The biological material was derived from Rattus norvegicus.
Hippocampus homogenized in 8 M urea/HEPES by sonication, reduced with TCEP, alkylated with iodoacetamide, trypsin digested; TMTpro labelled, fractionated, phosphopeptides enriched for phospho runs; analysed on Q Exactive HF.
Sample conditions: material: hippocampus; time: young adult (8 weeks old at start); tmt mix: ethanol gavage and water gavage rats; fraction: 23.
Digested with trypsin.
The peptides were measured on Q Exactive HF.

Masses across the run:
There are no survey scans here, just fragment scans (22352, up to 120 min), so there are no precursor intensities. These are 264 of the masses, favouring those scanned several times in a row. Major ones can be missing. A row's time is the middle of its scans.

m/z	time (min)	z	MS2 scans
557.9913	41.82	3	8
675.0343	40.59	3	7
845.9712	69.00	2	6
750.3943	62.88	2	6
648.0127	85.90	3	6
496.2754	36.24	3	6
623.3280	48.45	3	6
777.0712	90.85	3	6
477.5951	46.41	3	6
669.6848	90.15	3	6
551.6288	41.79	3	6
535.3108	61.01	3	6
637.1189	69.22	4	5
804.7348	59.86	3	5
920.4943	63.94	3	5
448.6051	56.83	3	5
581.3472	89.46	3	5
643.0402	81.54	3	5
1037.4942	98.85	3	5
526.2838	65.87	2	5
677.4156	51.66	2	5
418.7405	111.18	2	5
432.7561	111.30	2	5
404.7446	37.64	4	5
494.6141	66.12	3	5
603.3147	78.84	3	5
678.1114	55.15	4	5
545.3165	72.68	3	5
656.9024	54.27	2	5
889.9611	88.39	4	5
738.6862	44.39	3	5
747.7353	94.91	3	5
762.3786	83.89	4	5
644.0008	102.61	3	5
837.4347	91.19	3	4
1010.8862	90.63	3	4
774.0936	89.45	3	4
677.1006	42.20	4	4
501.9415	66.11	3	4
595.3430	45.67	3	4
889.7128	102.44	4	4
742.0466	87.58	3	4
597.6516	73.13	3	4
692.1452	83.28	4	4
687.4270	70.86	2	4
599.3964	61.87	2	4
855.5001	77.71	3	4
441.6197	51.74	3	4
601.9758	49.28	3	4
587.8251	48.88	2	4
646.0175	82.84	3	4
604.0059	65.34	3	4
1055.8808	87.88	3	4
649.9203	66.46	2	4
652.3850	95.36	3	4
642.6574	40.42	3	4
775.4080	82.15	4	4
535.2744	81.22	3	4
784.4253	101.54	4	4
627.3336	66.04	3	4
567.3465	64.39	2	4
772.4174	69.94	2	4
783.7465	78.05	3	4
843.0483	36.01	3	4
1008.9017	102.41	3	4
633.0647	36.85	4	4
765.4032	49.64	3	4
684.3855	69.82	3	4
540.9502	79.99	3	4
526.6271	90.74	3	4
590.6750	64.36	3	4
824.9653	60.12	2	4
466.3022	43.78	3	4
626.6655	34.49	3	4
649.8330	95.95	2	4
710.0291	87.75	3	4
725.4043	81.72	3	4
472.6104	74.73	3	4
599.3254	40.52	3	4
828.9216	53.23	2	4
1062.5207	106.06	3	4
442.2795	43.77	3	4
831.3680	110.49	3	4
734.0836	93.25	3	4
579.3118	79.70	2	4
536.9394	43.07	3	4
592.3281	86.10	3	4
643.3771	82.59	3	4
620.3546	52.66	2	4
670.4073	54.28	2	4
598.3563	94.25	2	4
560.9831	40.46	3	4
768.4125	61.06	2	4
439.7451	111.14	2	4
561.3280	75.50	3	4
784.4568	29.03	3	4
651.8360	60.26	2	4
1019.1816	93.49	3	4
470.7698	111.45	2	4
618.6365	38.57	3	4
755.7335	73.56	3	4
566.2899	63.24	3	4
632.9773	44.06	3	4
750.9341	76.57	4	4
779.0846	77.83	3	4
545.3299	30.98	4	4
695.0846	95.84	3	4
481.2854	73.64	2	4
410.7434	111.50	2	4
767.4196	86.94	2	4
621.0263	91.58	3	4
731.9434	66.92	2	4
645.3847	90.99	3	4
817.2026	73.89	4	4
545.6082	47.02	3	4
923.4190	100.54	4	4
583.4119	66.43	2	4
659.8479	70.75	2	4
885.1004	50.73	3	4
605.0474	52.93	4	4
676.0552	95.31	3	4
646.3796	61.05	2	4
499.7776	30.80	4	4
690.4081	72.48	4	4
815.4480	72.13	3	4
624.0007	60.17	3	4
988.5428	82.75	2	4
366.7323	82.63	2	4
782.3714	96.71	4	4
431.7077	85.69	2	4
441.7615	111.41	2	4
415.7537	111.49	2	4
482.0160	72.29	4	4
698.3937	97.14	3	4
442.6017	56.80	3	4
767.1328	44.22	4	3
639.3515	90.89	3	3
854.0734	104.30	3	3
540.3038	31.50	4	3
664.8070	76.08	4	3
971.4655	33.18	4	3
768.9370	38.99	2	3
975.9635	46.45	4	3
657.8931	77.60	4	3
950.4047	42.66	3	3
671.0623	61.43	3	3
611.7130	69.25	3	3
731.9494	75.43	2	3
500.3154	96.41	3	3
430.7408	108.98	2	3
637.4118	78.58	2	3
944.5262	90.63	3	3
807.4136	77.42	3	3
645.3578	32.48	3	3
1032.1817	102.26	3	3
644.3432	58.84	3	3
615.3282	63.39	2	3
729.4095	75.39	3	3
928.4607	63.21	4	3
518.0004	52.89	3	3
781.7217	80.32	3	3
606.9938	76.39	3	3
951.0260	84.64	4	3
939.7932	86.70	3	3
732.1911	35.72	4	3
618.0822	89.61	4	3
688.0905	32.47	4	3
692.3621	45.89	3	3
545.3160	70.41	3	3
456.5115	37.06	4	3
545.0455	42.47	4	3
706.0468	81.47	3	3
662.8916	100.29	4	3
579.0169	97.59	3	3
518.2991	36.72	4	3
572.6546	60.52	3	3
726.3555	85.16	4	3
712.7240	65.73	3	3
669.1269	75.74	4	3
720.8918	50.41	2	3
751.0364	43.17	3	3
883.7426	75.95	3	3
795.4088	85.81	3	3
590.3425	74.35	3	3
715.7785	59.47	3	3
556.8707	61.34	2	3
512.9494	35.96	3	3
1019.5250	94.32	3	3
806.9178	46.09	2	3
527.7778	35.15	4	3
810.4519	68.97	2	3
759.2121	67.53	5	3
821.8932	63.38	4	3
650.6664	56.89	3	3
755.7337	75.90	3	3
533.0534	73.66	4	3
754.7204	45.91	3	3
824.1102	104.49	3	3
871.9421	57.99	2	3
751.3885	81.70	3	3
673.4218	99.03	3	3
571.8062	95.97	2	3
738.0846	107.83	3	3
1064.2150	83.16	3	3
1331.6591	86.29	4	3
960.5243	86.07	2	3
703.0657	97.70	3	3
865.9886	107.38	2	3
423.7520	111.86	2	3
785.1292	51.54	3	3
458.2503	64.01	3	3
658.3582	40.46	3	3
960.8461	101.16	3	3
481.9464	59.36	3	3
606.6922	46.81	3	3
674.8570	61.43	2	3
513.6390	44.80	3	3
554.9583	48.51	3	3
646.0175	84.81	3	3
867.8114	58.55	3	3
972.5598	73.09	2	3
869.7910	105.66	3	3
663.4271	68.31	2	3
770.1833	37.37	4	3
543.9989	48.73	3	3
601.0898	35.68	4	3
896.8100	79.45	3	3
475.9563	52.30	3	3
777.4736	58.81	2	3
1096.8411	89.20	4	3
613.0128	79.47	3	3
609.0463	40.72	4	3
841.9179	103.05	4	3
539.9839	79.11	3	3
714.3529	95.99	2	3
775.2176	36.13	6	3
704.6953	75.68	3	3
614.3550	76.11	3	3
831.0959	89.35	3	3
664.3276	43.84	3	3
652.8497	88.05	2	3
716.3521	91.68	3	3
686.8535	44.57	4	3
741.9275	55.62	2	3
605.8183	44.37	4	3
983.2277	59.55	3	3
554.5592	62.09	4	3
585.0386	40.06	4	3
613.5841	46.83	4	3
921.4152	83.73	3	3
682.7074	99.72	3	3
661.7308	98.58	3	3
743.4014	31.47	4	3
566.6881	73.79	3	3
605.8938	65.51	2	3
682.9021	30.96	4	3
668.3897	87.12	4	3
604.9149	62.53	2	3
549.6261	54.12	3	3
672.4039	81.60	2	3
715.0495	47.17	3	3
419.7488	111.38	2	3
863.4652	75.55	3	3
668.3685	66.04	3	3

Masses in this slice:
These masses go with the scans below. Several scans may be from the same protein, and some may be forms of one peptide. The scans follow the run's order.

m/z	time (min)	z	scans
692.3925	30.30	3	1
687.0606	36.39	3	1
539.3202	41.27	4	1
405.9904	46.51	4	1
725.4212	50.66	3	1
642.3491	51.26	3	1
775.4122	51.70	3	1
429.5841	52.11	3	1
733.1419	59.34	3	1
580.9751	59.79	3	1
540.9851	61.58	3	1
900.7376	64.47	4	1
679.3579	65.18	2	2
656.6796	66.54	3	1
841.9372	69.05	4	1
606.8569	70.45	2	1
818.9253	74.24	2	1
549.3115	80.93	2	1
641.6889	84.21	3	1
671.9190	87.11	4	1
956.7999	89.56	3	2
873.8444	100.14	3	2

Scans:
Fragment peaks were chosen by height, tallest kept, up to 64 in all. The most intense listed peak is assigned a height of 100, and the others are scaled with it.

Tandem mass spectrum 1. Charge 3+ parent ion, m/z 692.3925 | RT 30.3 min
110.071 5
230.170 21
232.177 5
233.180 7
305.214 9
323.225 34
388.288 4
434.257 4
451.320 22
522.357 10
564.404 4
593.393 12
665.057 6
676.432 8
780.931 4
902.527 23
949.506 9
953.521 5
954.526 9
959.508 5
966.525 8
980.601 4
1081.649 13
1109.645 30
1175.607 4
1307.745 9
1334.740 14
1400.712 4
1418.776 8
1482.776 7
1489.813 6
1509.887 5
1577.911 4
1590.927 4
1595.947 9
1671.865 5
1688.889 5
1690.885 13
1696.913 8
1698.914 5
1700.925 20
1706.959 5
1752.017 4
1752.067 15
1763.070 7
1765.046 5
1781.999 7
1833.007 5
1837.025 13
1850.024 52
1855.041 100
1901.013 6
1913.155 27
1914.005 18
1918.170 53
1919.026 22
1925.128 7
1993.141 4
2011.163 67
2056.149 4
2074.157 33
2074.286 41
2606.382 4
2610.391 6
Identified fragments:
ion	m/z
y1 +K[+304.2071]	451.320
y2 +A	522.357
y3 +A	593.393
y6 +PEM[+15.9949]	966.525
b1 +[+304.2071]-E	434.257
b3 +K[+304.2071]N	980.601
b4 +E	1109.645
b7 +PEM[+15.9949]	1482.776
y4-CH4SO	676.432
y6-CH4SO	902.527
y6-NH3	949.506
y9-CH4SO	1577.911
b7-CH4SO	1418.776
b8-CH4SO	1489.813
a4	1081.649
whole tag	305.214
Peptide matches:
1. [+304.2071]-EK[+304.2071]NEPEM[+15.9949]AAK[+304.2071] - 90%
Protein: Alpha-2-macroglobulin receptor-associated protein (Lrpap1, Q99068)

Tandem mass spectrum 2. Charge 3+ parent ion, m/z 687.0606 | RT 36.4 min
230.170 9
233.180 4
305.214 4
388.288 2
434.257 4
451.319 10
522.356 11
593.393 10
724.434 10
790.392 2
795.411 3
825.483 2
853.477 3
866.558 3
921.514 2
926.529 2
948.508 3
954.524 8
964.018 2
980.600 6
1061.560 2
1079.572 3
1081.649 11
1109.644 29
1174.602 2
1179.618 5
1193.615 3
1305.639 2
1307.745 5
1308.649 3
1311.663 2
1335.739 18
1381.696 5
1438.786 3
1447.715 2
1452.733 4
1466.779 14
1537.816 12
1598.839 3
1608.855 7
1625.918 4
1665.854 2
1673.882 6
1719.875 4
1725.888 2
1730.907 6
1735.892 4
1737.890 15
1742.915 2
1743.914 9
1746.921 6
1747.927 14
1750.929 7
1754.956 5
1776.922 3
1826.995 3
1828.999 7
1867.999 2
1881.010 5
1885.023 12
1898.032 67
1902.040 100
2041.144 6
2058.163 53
Against scan 1, this peptide measures about 16.00 Da lighter. Shared peaks include that scan's b1, b3, b4, y1, y2 and y3. Shifted by that mass: scan 1's b7 to 1466.779.
Identified fragments:
ion	m/z
y1 +K[+304.2071]	451.319
y2 +A	522.356
y3 +A	593.393
y4 +M	724.434
y5 +E	853.477
y7 +EP	1079.572
y8 +N	1193.615
y9 +K[+304.2071]	1625.918
b1 +[+304.2071]-E	434.257
b2 +K[+304.2071]	866.558
b3 +N	980.600
b4 +E	1109.644
b6 +PE	1335.739
b7 +M	1466.779
b8 +A	1537.816
b9 +A	1608.855
y7-H2O	1061.560
a4	1081.649
a6	1307.745
a7	1438.786
whole tag	305.214
Peptide matches:
1. [+304.2071]-EK[+304.2071]NEPEMAAK[+304.2071] - 99%
Protein: Alpha-2-macroglobulin receptor-associated protein (Lrpap1, Q99068)

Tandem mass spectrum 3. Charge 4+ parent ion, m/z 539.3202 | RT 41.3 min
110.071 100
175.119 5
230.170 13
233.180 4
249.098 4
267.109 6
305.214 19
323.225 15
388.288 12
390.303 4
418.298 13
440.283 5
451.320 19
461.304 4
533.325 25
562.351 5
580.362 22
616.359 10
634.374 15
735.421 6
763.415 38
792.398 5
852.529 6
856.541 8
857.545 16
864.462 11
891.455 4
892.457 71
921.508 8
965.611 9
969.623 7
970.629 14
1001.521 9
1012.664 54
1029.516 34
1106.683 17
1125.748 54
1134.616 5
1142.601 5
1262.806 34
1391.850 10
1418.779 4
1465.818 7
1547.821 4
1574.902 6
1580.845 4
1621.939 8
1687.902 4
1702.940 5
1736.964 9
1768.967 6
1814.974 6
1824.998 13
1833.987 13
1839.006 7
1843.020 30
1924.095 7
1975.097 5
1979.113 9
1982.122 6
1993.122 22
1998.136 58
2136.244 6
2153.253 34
Identified fragments:
ion	m/z
y1 +K[+304.2071]	451.320
y2 +E	580.362
y3 +K[+304.2071]	1012.664
y4 +L	1125.748
y5 +H	1262.806
y6 +E	1391.850
y8 +TE	1621.939
y9 +D	1736.964
b1 +[+304.2071]-L	418.298
b2 +D	533.325
b3 +T	634.374
b4 +E	763.415
b5 +E	892.457
b6 +H	1029.516
b7 +L	1142.601
b8 +K[+304.2071]	1574.902
y2-H2O	562.351
b3-H2O	616.359
a1	390.303
a4	735.421
a5	864.462
a6	1001.521
EH-H2O internal	249.098
EH internal	267.109
imm H	110.071
whole tag	305.214
Peptide matches:
1. [+304.2071]-LDTEEHLK[+304.2071]EK[+304.2071] - 99%
Protein: Polyribonucleotide nucleotidyltransferase 1, mitochondrial (Pnpt1, G3V6G7)

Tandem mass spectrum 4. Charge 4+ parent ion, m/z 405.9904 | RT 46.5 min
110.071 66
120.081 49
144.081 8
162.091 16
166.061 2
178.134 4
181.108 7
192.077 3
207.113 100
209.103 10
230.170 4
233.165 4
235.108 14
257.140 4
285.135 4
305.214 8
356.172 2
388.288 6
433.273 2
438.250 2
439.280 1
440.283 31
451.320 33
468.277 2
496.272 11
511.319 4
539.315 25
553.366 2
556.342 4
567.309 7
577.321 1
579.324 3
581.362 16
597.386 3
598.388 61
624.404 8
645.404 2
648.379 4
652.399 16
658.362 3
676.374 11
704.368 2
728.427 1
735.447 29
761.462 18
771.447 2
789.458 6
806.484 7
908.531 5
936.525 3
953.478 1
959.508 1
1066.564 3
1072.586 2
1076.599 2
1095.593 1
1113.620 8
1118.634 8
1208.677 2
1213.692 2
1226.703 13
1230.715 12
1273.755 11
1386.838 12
Identified fragments:
ion	m/z
y1 +K[+304.2071]	451.320
y2 +F	598.388
y3 +H	735.447
y4 +A	806.484
b2 +[+304.2071]-SF	539.315
b3 +L	652.399
y2-NH3	581.362
y4-NH3	789.458
a2	511.319
a3	624.404
AH-CO internal	181.108
YA-CO internal	207.113
AH internal	209.103
YA internal	235.108
HF-CO internal	257.140
HF internal	285.135
AHF internal	356.172
imm H	110.071
imm F	120.081
whole tag	305.214
Peptide matches:
1. [+304.2071]-SFLYAHFK[+304.2071] - 99%
Protein: Leukotriene A-4 hydrolase (Lta4h, P30349)

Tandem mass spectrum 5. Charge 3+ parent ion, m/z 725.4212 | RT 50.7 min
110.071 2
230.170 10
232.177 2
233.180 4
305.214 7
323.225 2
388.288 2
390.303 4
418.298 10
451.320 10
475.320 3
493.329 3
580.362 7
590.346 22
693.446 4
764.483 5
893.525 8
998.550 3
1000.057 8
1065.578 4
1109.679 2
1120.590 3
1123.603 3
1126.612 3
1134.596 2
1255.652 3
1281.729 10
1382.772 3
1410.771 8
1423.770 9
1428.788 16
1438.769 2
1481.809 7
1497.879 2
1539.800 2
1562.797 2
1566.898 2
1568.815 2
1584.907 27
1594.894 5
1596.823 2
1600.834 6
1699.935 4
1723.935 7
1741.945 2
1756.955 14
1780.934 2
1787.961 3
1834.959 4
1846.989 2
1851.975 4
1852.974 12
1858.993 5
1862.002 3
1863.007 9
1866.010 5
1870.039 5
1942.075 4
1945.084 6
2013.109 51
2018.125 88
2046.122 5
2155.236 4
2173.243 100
Identified fragments:
ion	m/z
y1 +K[+304.2071]	451.320
y2 +E	580.362
y3 +L	693.446
y4 +A	764.483
y5 +E	893.525
y7 +GD	1065.578
y8 +K[+304.2071]	1497.879
y9 +S	1584.907
y10 +N[+0.9840]	1699.935
y11 +G	1756.955
b1 +[+304.2071]-I	418.298
b2 +G	475.320
b3 +N[+0.9840]	590.346
b5 +SK[+304.2071]	1109.679
b7 +GD	1281.729
b8 +E	1410.771
b9 +A	1481.809
b10 +L	1594.894
b11 +E	1723.935
y9-H2O	1566.898
a1	390.303
a8	1382.772
whole tag	305.214
Peptide matches:
1. [+304.2071]-IGN[+0.9840]SK[+304.2071]GDEALEK[+304.2071] - 99%
Protein: Phosphoserine aminotransferase (Psat1, A0A0G2KAC0)

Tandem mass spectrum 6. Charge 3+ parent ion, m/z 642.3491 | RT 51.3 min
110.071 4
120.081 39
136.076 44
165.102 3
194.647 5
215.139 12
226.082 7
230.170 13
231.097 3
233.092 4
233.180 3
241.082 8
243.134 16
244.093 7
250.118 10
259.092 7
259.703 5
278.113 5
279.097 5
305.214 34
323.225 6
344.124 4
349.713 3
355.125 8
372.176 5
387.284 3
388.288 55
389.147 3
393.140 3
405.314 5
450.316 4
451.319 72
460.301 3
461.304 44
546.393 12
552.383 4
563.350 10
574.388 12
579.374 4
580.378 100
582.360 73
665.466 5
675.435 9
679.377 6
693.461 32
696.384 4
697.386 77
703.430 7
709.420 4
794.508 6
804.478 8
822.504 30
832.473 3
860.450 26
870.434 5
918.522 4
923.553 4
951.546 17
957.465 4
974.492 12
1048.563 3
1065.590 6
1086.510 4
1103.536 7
Identified fragments:
ion	m/z
y1 +K[+304.2071]	451.319
y2 +M	582.360
y3 +D	697.386
y4 +Y	860.450
y5 +N	974.492
y6 +E	1103.536
b2 +FK[+304.2071]	580.378
b3 +L	693.461
b4 +E	822.504
b5 +E	951.546
b6 +N	1065.590
y3-H2O	679.377
y5-NH3	957.465
y6-NH3	1086.510
b2-NH3	563.350
b6-NH3	1048.563
a2	552.383
a3	665.466
a4	794.508
a5	923.553
LE-CO internal	215.139
EN-H2O internal	226.082
EE-CO internal	231.097
EE-H2O internal	241.082
LE internal	243.134
EN internal	244.093
NY-CO internal	250.118
EE internal	259.092
NY internal	278.113
YD internal	279.097
LEE internal	372.176
NYD internal	393.140
K[+304.2071]L internal	546.393
K[+304.2071]LE internal	675.435
K[+304.2071]LEE internal	804.478
imm F	120.081
imm Y	136.076
whole tag	305.214
Peptide matches:
1. FK[+304.2071]LEENYDMK[+304.2071] - 99%
Protein: Serpin B6 (Serpinb6a, A0ABK0LM84)

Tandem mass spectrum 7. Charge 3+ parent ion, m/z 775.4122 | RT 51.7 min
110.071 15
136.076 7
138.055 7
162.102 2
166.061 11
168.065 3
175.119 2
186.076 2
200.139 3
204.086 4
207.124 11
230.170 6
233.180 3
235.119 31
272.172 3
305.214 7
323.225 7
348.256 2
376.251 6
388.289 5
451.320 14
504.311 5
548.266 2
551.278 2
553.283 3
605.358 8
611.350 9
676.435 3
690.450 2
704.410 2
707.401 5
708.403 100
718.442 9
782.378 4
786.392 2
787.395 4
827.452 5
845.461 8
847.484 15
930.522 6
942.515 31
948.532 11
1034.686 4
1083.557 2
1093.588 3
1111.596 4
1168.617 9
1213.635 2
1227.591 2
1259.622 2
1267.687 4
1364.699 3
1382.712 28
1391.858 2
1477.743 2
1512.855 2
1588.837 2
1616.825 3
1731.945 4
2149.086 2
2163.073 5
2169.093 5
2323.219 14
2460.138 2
Identified fragments:
ion	m/z
y1 +K[+304.2071]	451.320
y2 +C[+57.0215]	611.350
y3 +P	708.403
y4 +H	845.461
y5 +P	942.515
y8 +GVD	1213.635
y10 +TY	1477.743
b1 +[+304.2071]-A	376.251
b2 +Q	504.311
b3 +T	605.358
b4 +L	718.442
b5 +E	847.484
b6 +T	948.532
b7 +Y	1111.596
b8 +G	1168.617
b9 +V	1267.687
b10 +D	1382.712
b12 +PH	1616.825
y4-H2O	827.452
b6-H2O	930.522
b7-H2O	1093.588
b10-H2O	1364.699
a1	348.256
a4	690.450
a12	1588.837
PH-CO internal	207.124
PH internal	235.119
imm H	110.071
imm Y	136.076
whole tag	305.214
Peptide matches:
1. [+304.2071]-AQTLETYGVDPHPC[+57.0215]K[+304.2071] - 99%
Protein: FERM domain containing 5 (Frmd5, A0ABK0LPZ1)

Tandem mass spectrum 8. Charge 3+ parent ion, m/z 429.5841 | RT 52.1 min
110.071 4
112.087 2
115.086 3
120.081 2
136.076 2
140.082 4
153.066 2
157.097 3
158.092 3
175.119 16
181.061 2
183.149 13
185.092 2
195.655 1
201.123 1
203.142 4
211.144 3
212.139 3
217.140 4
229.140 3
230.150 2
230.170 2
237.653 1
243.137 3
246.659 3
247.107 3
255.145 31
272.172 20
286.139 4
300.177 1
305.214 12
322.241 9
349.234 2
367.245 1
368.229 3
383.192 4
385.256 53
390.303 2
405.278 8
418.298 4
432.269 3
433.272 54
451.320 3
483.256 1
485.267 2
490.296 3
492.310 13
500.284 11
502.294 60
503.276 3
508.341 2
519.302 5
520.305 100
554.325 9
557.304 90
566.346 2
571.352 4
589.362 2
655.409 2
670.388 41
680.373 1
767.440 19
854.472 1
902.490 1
Identified fragments:
ion	m/z
y1 +R	175.119
y2 +P	272.172
y3 +I	385.256
y4 +D	500.284
y5 +G	557.304
y6 +L	670.388
y7 +P	767.440
y8 +S	854.472
b1 +[+304.2071]-Q	433.272
b2 +S	520.305
b6	902.490
y1-NH3	158.092
y2-NH3	255.145
y3-H2O	367.245
y3-NH3	368.229
y4-NH3	483.256
b2-H2O	502.294
b2-NH3	503.276
a1	405.278
a2	492.310
a3	589.362
SP-CO internal	157.097
PL-CO internal	183.149
SP internal	185.092
PL internal	211.144
LGD internal	286.139
PLGD internal	383.192
imm R-NH3	112.087
whole tag	305.214
Peptide matches:
1. [+304.2071]-QSPLGDIPR - 99%
Protein: Neurocan core protein (Ncan, P55067)

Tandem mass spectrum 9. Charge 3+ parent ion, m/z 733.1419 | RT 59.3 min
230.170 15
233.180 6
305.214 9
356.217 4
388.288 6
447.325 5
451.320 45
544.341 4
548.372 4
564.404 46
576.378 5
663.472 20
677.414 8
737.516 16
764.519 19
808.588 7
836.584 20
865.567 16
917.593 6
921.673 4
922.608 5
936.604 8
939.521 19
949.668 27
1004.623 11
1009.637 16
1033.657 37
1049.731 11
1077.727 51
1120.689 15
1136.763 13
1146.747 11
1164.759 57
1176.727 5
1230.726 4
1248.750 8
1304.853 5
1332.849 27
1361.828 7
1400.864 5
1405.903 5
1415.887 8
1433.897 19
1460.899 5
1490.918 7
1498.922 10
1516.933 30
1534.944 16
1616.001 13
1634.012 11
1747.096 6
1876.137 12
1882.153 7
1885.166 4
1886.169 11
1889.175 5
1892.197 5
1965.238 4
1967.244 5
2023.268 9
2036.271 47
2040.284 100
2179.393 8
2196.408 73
Identified fragments:
ion	m/z
y1 +K[+304.2071]	451.320
y2 +L	564.404
y3 +V	663.472
y4 +T	764.519
y5 +T	865.567
y6 +A	936.604
y7 +P	1033.657
y8 +S	1120.689
y9 +Q	1248.750
y10 +L	1361.828
y11 +V	1460.899
b1 +[+304.2071]-K[+304.2071]	737.516
b2 +V	836.584
b3 +L	949.668
b4 +Q	1077.727
b5 +S	1164.759
b7 +PA	1332.849
b8 +T	1433.897
b9 +T	1534.944
b10 +V	1634.012
b11 +L	1747.096
y9-H2O	1230.726
b5-H2O	1146.747
b8-H2O	1415.887
b9-H2O	1516.933
b10-H2O	1616.001
a2	808.588
a3	921.673
a4	1049.731
a5	1136.763
a7	1304.853
a8	1405.903
whole tag	305.214
Peptide matches:
1. [+304.2071]-K[+304.2071]VLQSPATTVLK[+304.2071] - 99%
Protein: Polyribonucleotide nucleotidyltransferase 1, mitochondrial (Pnpt1, G3V6G7)

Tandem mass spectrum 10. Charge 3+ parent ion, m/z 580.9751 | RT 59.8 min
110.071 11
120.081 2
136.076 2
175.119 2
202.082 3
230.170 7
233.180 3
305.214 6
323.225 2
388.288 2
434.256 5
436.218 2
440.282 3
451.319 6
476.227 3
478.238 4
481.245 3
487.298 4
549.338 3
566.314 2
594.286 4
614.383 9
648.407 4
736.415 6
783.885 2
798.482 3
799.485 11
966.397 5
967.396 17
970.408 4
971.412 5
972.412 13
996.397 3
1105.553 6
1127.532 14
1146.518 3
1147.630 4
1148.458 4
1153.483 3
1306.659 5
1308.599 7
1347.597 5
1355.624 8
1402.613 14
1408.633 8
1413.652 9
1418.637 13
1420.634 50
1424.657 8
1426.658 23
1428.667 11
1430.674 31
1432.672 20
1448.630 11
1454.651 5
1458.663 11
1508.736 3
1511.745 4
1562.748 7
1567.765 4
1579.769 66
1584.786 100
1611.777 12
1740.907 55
Identified fragments: -
Peptide matches: no confident match

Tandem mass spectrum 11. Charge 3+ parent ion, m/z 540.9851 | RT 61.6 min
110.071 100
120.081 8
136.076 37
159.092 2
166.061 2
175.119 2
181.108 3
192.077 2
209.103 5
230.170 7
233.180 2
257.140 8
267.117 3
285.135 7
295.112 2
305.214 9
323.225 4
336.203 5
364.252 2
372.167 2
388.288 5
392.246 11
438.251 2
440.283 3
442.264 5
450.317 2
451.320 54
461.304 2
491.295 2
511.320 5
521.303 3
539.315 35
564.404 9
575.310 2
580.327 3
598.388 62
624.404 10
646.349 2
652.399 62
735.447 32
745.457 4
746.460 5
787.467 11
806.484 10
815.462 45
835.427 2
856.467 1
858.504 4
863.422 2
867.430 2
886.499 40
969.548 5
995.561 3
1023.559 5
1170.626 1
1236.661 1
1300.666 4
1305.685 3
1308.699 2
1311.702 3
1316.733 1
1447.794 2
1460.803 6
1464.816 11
The same neutral mass as scan 4, at another charge, but 15 min later. The peaks in common include scan 4's b2, b3, y1, y2, y3 and y4.
Identified fragments:
ion	m/z
y1 +K[+304.2071]	451.320
y2 +F	598.388
y3 +H	735.447
y4 +A	806.484
y5 +Y	969.548
b1 +[+304.2071]-S	392.246
b2 +F	539.315
b3 +L	652.399
b4 +Y	815.462
b5 +A	886.499
b6 +H	1023.559
b7 +F	1170.626
b2-H2O	521.303
a1	364.252
a2	511.320
a3	624.404
a4	787.467
a5	858.504
a6	995.561
AH-CO internal	181.108
AH internal	209.103
HF-CO internal	257.140
HF internal	285.135
YAH internal	372.167
imm H	110.071
imm F	120.081
imm Y	136.076
whole tag	305.214
Peptide matches:
1. [+304.2071]-SFLYAHFK[+304.2071] - 99%
Protein: Leukotriene A-4 hydrolase (Lta4h, P30349)

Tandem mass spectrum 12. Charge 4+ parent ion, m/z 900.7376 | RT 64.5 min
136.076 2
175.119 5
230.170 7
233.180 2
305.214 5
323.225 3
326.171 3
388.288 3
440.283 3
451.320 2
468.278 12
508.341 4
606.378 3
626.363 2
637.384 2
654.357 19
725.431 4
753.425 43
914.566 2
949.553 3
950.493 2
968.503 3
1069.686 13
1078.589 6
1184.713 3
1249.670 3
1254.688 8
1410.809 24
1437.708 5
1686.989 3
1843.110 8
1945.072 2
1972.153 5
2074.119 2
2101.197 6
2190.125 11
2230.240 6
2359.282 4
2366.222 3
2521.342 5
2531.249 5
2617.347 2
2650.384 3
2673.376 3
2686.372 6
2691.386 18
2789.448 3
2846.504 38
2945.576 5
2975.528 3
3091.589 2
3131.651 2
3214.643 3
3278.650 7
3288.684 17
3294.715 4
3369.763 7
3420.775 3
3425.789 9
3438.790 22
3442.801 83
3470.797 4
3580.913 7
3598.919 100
Identified fragments:
ion	m/z
y1 +K[+304.2071]	451.320
y2 +G	508.341
y3 +E	637.384
y4 +K[+304.2071]	1069.686
y5 +D	1184.713
y7 +PE	1410.809
y8 +K[+304.2071]	1843.110
y9 +E	1972.153
y10 +E	2101.197
y11 +E	2230.240
y12 +E	2359.282
b1 +[+304.2071]-Y	468.278
b2 +W	654.357
b3 +V	753.425
b5 +PV	949.553
b6 +E	1078.589
b12	2190.125
b15 +PED	2531.249
a1	440.283
a2	626.363
a3	725.431
PVE internal	326.171
imm Y	136.076
whole tag	305.214
Peptide matches:
1. [+304.2071]-YWVPVEYEEEEK[+304.2071]PEDK[+304.2071]EGK[+304.2071] - 99%
Protein: Protein flightless-1 homolog (Flii, Q5RKI5)

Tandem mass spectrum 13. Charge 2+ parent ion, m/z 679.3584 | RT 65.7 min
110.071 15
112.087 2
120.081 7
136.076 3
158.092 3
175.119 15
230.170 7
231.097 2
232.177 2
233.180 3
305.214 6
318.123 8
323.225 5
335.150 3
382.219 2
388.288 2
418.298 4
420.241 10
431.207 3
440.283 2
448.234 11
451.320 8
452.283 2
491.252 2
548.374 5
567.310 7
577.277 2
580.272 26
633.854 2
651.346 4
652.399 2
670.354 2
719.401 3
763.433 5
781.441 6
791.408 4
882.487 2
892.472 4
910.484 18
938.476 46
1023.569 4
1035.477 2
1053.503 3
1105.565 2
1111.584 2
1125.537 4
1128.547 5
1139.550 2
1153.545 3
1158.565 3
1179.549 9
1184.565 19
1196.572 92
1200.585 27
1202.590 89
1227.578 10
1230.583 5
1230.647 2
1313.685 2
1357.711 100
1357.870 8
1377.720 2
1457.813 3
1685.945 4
Identified fragments:
ion	m/z
y1 +R	175.119
y2 +C[+57.0215]	335.150
y3 +I	448.234
y4 +E	577.277
y6 +IT	791.408
y7 +F	938.476
b1 +[+304.2071]-D	420.241
b2 +F	567.310
b4 +IT	781.441
b5 +E	910.484
b6 +I	1023.569
y1-NH3	158.092
y2-NH3	318.123
y3-NH3	431.207
b4-H2O	763.433
b5-H2O	892.472
a3	652.399
a5	882.487
prec-H2O++	670.354
prec	1357.711
FITE internal	491.252
imm R-NH3	112.087
imm F	120.081
whole tag	305.214
Peptide matches:
1. [+304.2071]-DFITEIC[+57.0215]R - 99%
Protein: Polyribonucleotide nucleotidyltransferase 1, mitochondrial (Pnpt1, G3V6G7)

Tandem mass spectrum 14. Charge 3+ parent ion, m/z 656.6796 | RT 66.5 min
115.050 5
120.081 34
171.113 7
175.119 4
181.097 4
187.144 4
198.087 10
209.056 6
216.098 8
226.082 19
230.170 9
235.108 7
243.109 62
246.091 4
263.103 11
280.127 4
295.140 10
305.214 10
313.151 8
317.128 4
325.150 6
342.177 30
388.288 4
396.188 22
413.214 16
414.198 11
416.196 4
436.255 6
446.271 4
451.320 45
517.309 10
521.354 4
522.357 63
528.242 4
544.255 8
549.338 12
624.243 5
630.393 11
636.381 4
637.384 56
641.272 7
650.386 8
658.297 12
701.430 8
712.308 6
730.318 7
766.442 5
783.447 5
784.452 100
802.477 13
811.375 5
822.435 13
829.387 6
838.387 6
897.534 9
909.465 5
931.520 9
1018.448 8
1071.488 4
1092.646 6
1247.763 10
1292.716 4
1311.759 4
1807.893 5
Identified fragments:
ion	m/z
y1 +K[+304.2071]	451.320
y2 +A	522.357
y3 +D	637.384
y4 +F	784.452
y5 +I	897.534
b2 +NQ	243.109
b3 +V	342.177
b4 +A	413.214
b5 +M	544.255
b6 +N	658.297
b10	1071.488
y4-H2O	766.442
y9-H2O	1292.716
b2-NH3	226.082
b3-NH3	325.150
b4-NH3	396.188
b6-NH3	641.272
b8-H2O	838.387
VA internal	171.113
TN-H2O internal	198.087
TN internal	216.098
FD-CO internal	235.108
MN internal	246.091
FD internal	263.103
NPT-H2O internal	295.140
NPT internal	313.151
AMN internal	317.128
PTNT internal	414.198
VAMN internal	416.196
imm F	120.081
whole tag	305.214
Peptide matches:
1. NQVAMNPTNTIFDAK[+304.2071] - 99%
Protein: Heat shock-related 70 kDa protein 2 (Hspa2, P14659)

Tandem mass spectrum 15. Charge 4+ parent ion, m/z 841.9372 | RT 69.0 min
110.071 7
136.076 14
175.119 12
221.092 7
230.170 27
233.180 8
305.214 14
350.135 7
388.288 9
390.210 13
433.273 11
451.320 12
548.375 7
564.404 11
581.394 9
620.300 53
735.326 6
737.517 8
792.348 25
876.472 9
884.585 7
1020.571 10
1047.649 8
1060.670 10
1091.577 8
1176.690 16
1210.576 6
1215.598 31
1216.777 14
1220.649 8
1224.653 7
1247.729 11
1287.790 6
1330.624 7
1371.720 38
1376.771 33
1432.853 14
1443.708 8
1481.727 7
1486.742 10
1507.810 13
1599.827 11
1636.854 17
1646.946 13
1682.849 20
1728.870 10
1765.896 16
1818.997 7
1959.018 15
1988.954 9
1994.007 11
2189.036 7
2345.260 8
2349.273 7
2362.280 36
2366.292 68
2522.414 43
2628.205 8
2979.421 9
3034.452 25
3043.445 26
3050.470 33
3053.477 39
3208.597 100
Identified fragments:
ion	m/z
y1 +R	175.119
y3 +QS	390.210
y5 +TE	620.300
y6 +D	735.326
y7 +G	792.348
y8 +K[+304.2071]	1224.653
y9 +F	1371.720
y10 +D	1486.742
y11 +L	1599.827
y12 +E	1728.870
y14 +ME	1988.954
y16 +AE	2189.036
y19 +FYE	2628.205
b1 +[+304.2071]-K[+304.2071]	737.517
b2 +F	884.585
b3 +Y	1047.649
b4 +E	1176.690
b5 +A	1247.729
b6 +E	1376.771
b7 +M	1507.810
b8 +E	1636.854
b9 +E	1765.896
b11 +LD	1994.007
imm Y	136.076
whole tag	305.214
Peptide matches:
1. [+304.2071]-K[+304.2071]FYEAEMEELDFK[+304.2071]GDTEQSR - 99%
Protein: Serpin B6 (Serpinb6a, A0ABK0LM84)

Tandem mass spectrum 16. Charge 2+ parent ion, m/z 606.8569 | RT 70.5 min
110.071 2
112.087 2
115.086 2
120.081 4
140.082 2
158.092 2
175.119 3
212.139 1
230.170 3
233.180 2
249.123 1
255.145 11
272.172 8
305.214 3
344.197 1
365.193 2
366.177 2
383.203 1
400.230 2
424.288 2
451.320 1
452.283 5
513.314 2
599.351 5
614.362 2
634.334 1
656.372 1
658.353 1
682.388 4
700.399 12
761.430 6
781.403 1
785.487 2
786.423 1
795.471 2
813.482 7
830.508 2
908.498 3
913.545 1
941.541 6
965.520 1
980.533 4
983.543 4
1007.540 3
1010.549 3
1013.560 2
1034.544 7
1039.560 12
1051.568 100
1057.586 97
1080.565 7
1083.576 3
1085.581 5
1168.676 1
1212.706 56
Identified fragments:
ion	m/z
y1 +R	175.119
y2 +P	272.172
y3 +Q	400.230
y4 +L	513.314
y5 +T	614.362
y6 +F	761.430
b1 +[+304.2071]-F	452.283
b2 +F	599.351
b3 +T	700.399
b4 +L	813.482
b5 +Q	941.541
y1-NH3	158.092
y2-NH3	255.145
y3-NH3	383.203
b3-H2O	682.388
b4-H2O	795.471
a1	424.288
a4	785.487
a5	913.545
prec	1212.706
imm R-NH3	112.087
imm F	120.081
whole tag	305.214
Peptide matches:
1. [+304.2071]-FFTLQPR - 99%
Protein: Neurocan core protein (Ncan, P55067)

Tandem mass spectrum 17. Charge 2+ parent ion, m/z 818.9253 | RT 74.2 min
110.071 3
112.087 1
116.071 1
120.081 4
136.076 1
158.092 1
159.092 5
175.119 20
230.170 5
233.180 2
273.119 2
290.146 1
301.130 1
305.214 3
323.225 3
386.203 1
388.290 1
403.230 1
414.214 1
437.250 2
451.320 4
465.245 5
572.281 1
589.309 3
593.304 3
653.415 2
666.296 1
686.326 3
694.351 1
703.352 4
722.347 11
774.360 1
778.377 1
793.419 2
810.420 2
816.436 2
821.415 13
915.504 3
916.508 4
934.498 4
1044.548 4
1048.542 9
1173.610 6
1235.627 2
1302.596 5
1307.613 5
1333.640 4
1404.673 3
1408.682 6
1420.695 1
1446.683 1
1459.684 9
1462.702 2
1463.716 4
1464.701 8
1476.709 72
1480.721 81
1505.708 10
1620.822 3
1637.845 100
Identified fragments:
ion	m/z
y1 +R	175.119
y2 +D	290.146
y3 +L	403.230
y4 +W	589.309
y5 +N	703.352
y6 +I	816.436
y7 +V	915.504
y8 +E	1044.548
b1 +[+304.2071]-C[+57.0215]	465.245
b2 +Q	593.304
b3 +E	722.347
b4 +V	821.415
b5 +I	934.498
b6 +N	1048.542
y1-NH3	158.092
y2-NH3	273.119
y3-NH3	386.203
y4-NH3	572.281
y5-NH3	686.326
a1	437.250
a3	694.351
a4	793.419
prec-NH3++	810.420
INW internal	414.214
imm R-NH3	112.087
imm W	159.092
whole tag	305.214
Peptide matches:
1. [+304.2071]-C[+57.0215]QEVINWLDR - 99%
Protein: Heat shock-related 70 kDa protein 2 (Hspa2, P14659)

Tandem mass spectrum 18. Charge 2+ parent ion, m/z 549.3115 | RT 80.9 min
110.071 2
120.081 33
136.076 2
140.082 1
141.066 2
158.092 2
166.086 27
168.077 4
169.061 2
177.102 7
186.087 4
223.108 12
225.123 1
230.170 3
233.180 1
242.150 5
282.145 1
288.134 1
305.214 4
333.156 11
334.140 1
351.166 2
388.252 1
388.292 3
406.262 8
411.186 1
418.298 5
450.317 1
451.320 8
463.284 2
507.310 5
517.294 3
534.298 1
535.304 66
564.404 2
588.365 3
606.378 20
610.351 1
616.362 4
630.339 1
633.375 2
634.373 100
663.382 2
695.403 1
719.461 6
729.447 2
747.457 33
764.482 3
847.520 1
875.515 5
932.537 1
Identified fragments:
ion	m/z
y1 +F	166.086
y2 +G	223.108
y3 +Q	351.166
b1 +[+304.2071]-T	406.262
b2 +E	535.304
b3 +V	634.373
b4 +L	747.457
b5 +Q	875.515
b6 +G	932.537
y3-H2O	333.156
y3-NH3	334.140
b2-H2O	517.294
b3-H2O	616.362
b4-H2O	729.447
a2	507.310
a3	606.378
a4	719.461
a5	847.520
QG-CO internal	158.092
QG internal	186.087
LQ internal	242.150
imm F	120.081
whole tag	305.214
Peptide matches:
1. [+304.2071]-TEVLQGF - 99%
Protein: Rap1 GTPase-activating protein (Rap1gap, A0A8I5ZN32)

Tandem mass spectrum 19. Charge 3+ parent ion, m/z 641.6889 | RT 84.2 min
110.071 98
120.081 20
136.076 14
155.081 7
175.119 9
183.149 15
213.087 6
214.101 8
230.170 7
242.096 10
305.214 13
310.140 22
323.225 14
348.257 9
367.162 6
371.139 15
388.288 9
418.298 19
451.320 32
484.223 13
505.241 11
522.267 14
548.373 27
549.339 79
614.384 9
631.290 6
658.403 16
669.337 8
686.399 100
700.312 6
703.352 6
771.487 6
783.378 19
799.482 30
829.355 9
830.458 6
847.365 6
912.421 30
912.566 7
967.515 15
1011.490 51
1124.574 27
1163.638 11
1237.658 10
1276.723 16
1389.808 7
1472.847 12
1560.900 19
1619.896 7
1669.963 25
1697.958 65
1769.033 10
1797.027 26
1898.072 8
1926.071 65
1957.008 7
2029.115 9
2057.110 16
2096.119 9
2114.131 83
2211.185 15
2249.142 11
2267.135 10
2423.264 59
Identified fragments:
ion	m/z
y1 +R	175.119
y4 +PSY	522.267
y5 +F	669.337
y6 +N	783.378
y7 +E	912.421
y8 +V	1011.490
y9 +I	1124.574
y10 +L	1237.658
b1 +[+304.2071]-L	418.298
b2 +M	549.339
b3 +H	686.399
b4 +L	799.482
b5 +I	912.566
y4-NH3	505.241
a3	658.403
a4	771.487
imm H	110.071
imm F	120.081
imm Y	136.076
whole tag	305.214
Peptide matches:
1. [+304.2071]-LMHLIVENFPSYR - 99%
Protein: Queuosine 5'-phosphate N-glycosylase/hydrolase (Qng1, A6KAK3)

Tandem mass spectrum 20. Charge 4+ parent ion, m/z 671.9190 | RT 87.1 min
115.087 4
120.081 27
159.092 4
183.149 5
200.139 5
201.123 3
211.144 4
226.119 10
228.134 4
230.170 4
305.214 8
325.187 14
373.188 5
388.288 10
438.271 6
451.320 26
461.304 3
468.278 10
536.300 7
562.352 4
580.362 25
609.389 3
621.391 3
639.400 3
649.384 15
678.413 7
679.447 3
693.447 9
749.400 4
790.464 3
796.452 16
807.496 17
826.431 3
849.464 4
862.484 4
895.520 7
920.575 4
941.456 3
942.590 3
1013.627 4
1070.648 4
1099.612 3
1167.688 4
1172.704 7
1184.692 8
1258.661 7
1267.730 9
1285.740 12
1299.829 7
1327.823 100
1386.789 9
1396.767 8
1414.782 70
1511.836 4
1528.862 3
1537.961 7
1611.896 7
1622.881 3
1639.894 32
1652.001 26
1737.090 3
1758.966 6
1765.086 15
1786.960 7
Identified fragments:
ion	m/z
y1 +K[+304.2071]	451.320
y2 +E	580.362
y3 +L	693.447
y4 +N	807.496
y5 +I	920.575
b3 +[+304.2071]-SSG	536.300
b4 +I	649.384
b5 +F	796.452
b6 +V	895.520
b7 +K[+304.2071]	1327.823
b9 +PI	1537.961
b10 +N	1652.001
b11 +I	1765.086
y2-H2O	562.352
y4-NH3	790.464
a4	621.391
a7	1299.829
a11	1737.090
PI-CO internal	183.149
IN-CO internal	200.139
PI internal	211.144
IN internal	228.134
PIN internal	325.187
PINI internal	438.271
FVK[+304.2071] internal	679.447
imm F	120.081
whole tag	305.214
Peptide matches:
1. [+304.2071]-SSGIFVK[+304.2071]PINIINLEK[+304.2071] - 99%
Protein: Exostosin-like 2 (Extl2, F7F8T0)

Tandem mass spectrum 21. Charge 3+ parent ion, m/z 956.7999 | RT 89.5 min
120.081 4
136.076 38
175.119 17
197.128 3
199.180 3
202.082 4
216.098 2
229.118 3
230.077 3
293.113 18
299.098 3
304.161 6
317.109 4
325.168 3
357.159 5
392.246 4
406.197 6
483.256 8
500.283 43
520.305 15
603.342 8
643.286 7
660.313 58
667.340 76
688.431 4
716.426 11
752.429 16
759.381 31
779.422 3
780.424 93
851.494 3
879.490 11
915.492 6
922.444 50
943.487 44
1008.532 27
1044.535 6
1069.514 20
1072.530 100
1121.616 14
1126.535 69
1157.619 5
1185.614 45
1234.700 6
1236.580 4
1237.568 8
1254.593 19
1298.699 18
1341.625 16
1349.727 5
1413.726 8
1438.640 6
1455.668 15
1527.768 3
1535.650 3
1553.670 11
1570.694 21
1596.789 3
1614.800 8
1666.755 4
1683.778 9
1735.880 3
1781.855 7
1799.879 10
Identified fragments:
ion	m/z
y1 +R	175.119
y2 +E	304.161
y4 +PV	500.283
y5 +C[+57.0215]	660.313
y6 +V	759.381
y7 +Y	922.444
y8 +F	1069.514
y9 +G	1126.535
y10 +Q	1254.593
y11 +S	1341.625
y12 +N	1455.668
y13 +D	1570.694
y14 +I	1683.778
b1 +[+304.2071]-S	392.246
b2 +Q	520.305
b3 +M[+15.9949]	667.340
b4 +I	780.424
b5 +Y	943.487
b6 +E	1072.530
b7 +I	1185.614
b8 +I	1298.699
b9 +D	1413.726
b10 +N	1527.768
b11 +S	1614.800
b13 +QG	1799.879
y4-NH3	483.256
y5-NH3	643.286
y10-H2O	1236.580
y10-NH3	1237.568
y12-NH3	1438.640
y13-NH3	1553.670
y14-NH3	1666.755
b3-CH4SO	603.342
b4-CH4SO	716.426
b5-CH4SO	879.490
b6-CH4SO	1008.532
b7-CH4SO	1121.616
b8-CH4SO	1234.700
b9-CH4SO	1349.727
b11-H2O	1596.789
b13-CH4SO	1735.880
b13-H2O	1781.855
a4	752.429
a5	915.492
a6	1044.535
a7	1157.619
PV internal	197.128
NS internal	202.082
SQ internal	216.098
ID internal	229.118
DN internal	230.077
YE internal	293.113
DNS-H2O internal	299.098
DNS internal	317.109
VC[+57.0215]P internal	357.159
IYE internal	406.197
imm F	120.081
imm Y	136.076
Peptide matches:
1. [+304.2071]-SQM[+15.9949]IYEIIDNSQGFYVC[+57.0215]PVER - 99%
Protein: Phosphoserine aminotransferase (Psat1, A0A0G2KAC0)

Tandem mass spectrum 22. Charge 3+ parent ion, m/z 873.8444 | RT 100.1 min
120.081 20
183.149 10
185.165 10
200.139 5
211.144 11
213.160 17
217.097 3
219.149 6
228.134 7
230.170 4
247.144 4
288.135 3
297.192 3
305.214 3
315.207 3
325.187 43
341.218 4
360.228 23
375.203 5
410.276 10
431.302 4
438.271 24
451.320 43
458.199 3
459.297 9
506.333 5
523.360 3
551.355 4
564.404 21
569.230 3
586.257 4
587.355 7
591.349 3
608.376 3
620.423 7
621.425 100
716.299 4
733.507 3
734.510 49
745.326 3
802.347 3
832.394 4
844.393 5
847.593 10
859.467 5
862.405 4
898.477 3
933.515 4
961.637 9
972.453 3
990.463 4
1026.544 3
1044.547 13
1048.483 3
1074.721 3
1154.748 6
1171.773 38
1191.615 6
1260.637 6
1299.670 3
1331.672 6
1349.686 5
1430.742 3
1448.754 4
Identified fragments:
ion	m/z
y1 +K[+304.2071]	451.320
y2 +L	564.404
y3 +G	621.425
y4 +I	734.510
y5 +L	847.593
y6 +N	961.637
y7 +L	1074.721
y8 +P	1171.773
b2 +VI	213.160
b3 +F	360.228
b4 +V	459.297
b5 +Q	587.355
b9	859.467
b11 +GQ	1044.547
b12 +F	1191.615
b14 +SA	1349.686
b15 +V	1448.754
y8-NH3	1154.748
b10-H2O	898.477
b11-H2O	1026.544
b13-H2O	1260.637
b14-H2O	1331.672
b15-H2O	1430.742
a2	185.165
a4	431.302
PL-CO internal	183.149
VQ-CO internal	200.139
PL internal	211.144
FV-CO internal	219.149
VQ internal	228.134
FV internal	247.144
PLN internal	325.187
LNL internal	341.218
FVQ internal	375.203
PLNL internal	438.271
PLNLI internal	551.355
PLNLIG internal	608.376
imm F	120.081
whole tag	305.214
Peptide matches:
1. VIFVQGGGTGQFSAVPLNLIGLK[+304.2071] - 99%
Protein: Phosphoserine aminotransferase (Psat1, A0A0G2KAC0)

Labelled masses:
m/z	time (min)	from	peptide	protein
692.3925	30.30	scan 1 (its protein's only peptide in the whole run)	[+304.2071]-EK[+304.2071]NEPEM[+15.9949]AAK[+304.2071]	Lrpap1 (rests on one peptide)
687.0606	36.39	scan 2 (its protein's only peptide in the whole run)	[+304.2071]-EK[+304.2071]NEPEMAAK[+304.2071]	Lrpap1 (rests on one peptide)
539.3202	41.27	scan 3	[+304.2071]-LDTEEHLK[+304.2071]EK[+304.2071]	Pnpt1
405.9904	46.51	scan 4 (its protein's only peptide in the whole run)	[+304.2071]-SFLYAHFK[+304.2071]	Lta4h (rests on one peptide)
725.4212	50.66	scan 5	[+304.2071]-IGN[+0.9840]SK[+304.2071]GDEALEK[+304.2071]	Psat1
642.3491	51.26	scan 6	FK[+304.2071]LEENYDMK[+304.2071]	Serpinb6a
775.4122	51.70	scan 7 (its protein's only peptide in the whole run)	[+304.2071]-AQTLETYGVDPHPC[+57.0215]K[+304.2071]	Frmd5 (rests on one peptide)
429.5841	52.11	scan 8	[+304.2071]-QSPLGDIPR	Ncan
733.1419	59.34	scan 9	[+304.2071]-K[+304.2071]VLQSPATTVLK[+304.2071]	Pnpt1
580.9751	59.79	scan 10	unknown	-
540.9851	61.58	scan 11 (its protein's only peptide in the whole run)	[+304.2071]-SFLYAHFK[+304.2071]	Lta4h (rests on one peptide)
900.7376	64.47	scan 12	[+304.2071]-YWVPVEYEEEEK[+304.2071]PEDK[+304.2071]EGK[+304.2071]	Flii
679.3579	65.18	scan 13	[+304.2071]-DFITEIC[+57.0215]R	Pnpt1
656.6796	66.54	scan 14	NQVAMNPTNTIFDAK[+304.2071]	Hspa2
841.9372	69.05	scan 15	[+304.2071]-K[+304.2071]FYEAEMEELDFK[+304.2071]GDTEQSR	Serpinb6a
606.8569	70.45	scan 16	[+304.2071]-FFTLQPR	Ncan
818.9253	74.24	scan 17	[+304.2071]-C[+57.0215]QEVINWLDR	Hspa2
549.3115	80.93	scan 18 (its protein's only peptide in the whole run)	[+304.2071]-TEVLQGF	Rap1gap (rests on one peptide)
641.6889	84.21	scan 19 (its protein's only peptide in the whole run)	[+304.2071]-LMHLIVENFPSYR	Qng1 (rests on one peptide)
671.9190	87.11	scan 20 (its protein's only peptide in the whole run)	[+304.2071]-SSGIFVK[+304.2071]PINIINLEK[+304.2071]	Extl2 (rests on one peptide)
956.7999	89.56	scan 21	[+304.2071]-SQM[+15.9949]IYEIIDNSQGFYVC[+57.0215]PVER	Psat1
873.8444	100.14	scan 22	VIFVQGGGTGQFSAVPLNLIGLK[+304.2071]	Psat1

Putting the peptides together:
- Scans 3, 9 and 13: 3 peptides of Polyribonucleotide nucleotidyltransferase 1, mitochondrial (Pnpt1, G3V6G7). These scans cover residues 318-327, 662-669 and 750-761 of its 784 residues.
- Scans 5, 21 and 22: 3 peptides of Phosphoserine aminotransferase (Psat1, A0A0G2KAC0). These scans cover residues 72-94, 275-295 and 307-318 of its 370 residues.
- Scans 6 and 15: 2 peptides of Serpin B6 (Serpinb6a, A0ABK0LM84). These scans cover residues 178-197 and 340-349 of its 443 residues.
- Scans 8 and 16: 2 peptides of Neurocan core protein (Ncan, P55067). These scans cover residues 59-74 of its 1257 residues.
- Scans 14 and 17: 2 peptides of Heat shock-related 70 kDa protein 2 (Hspa2, P14659). These scans cover residues 58-72 and 577-586 of its 633 residues.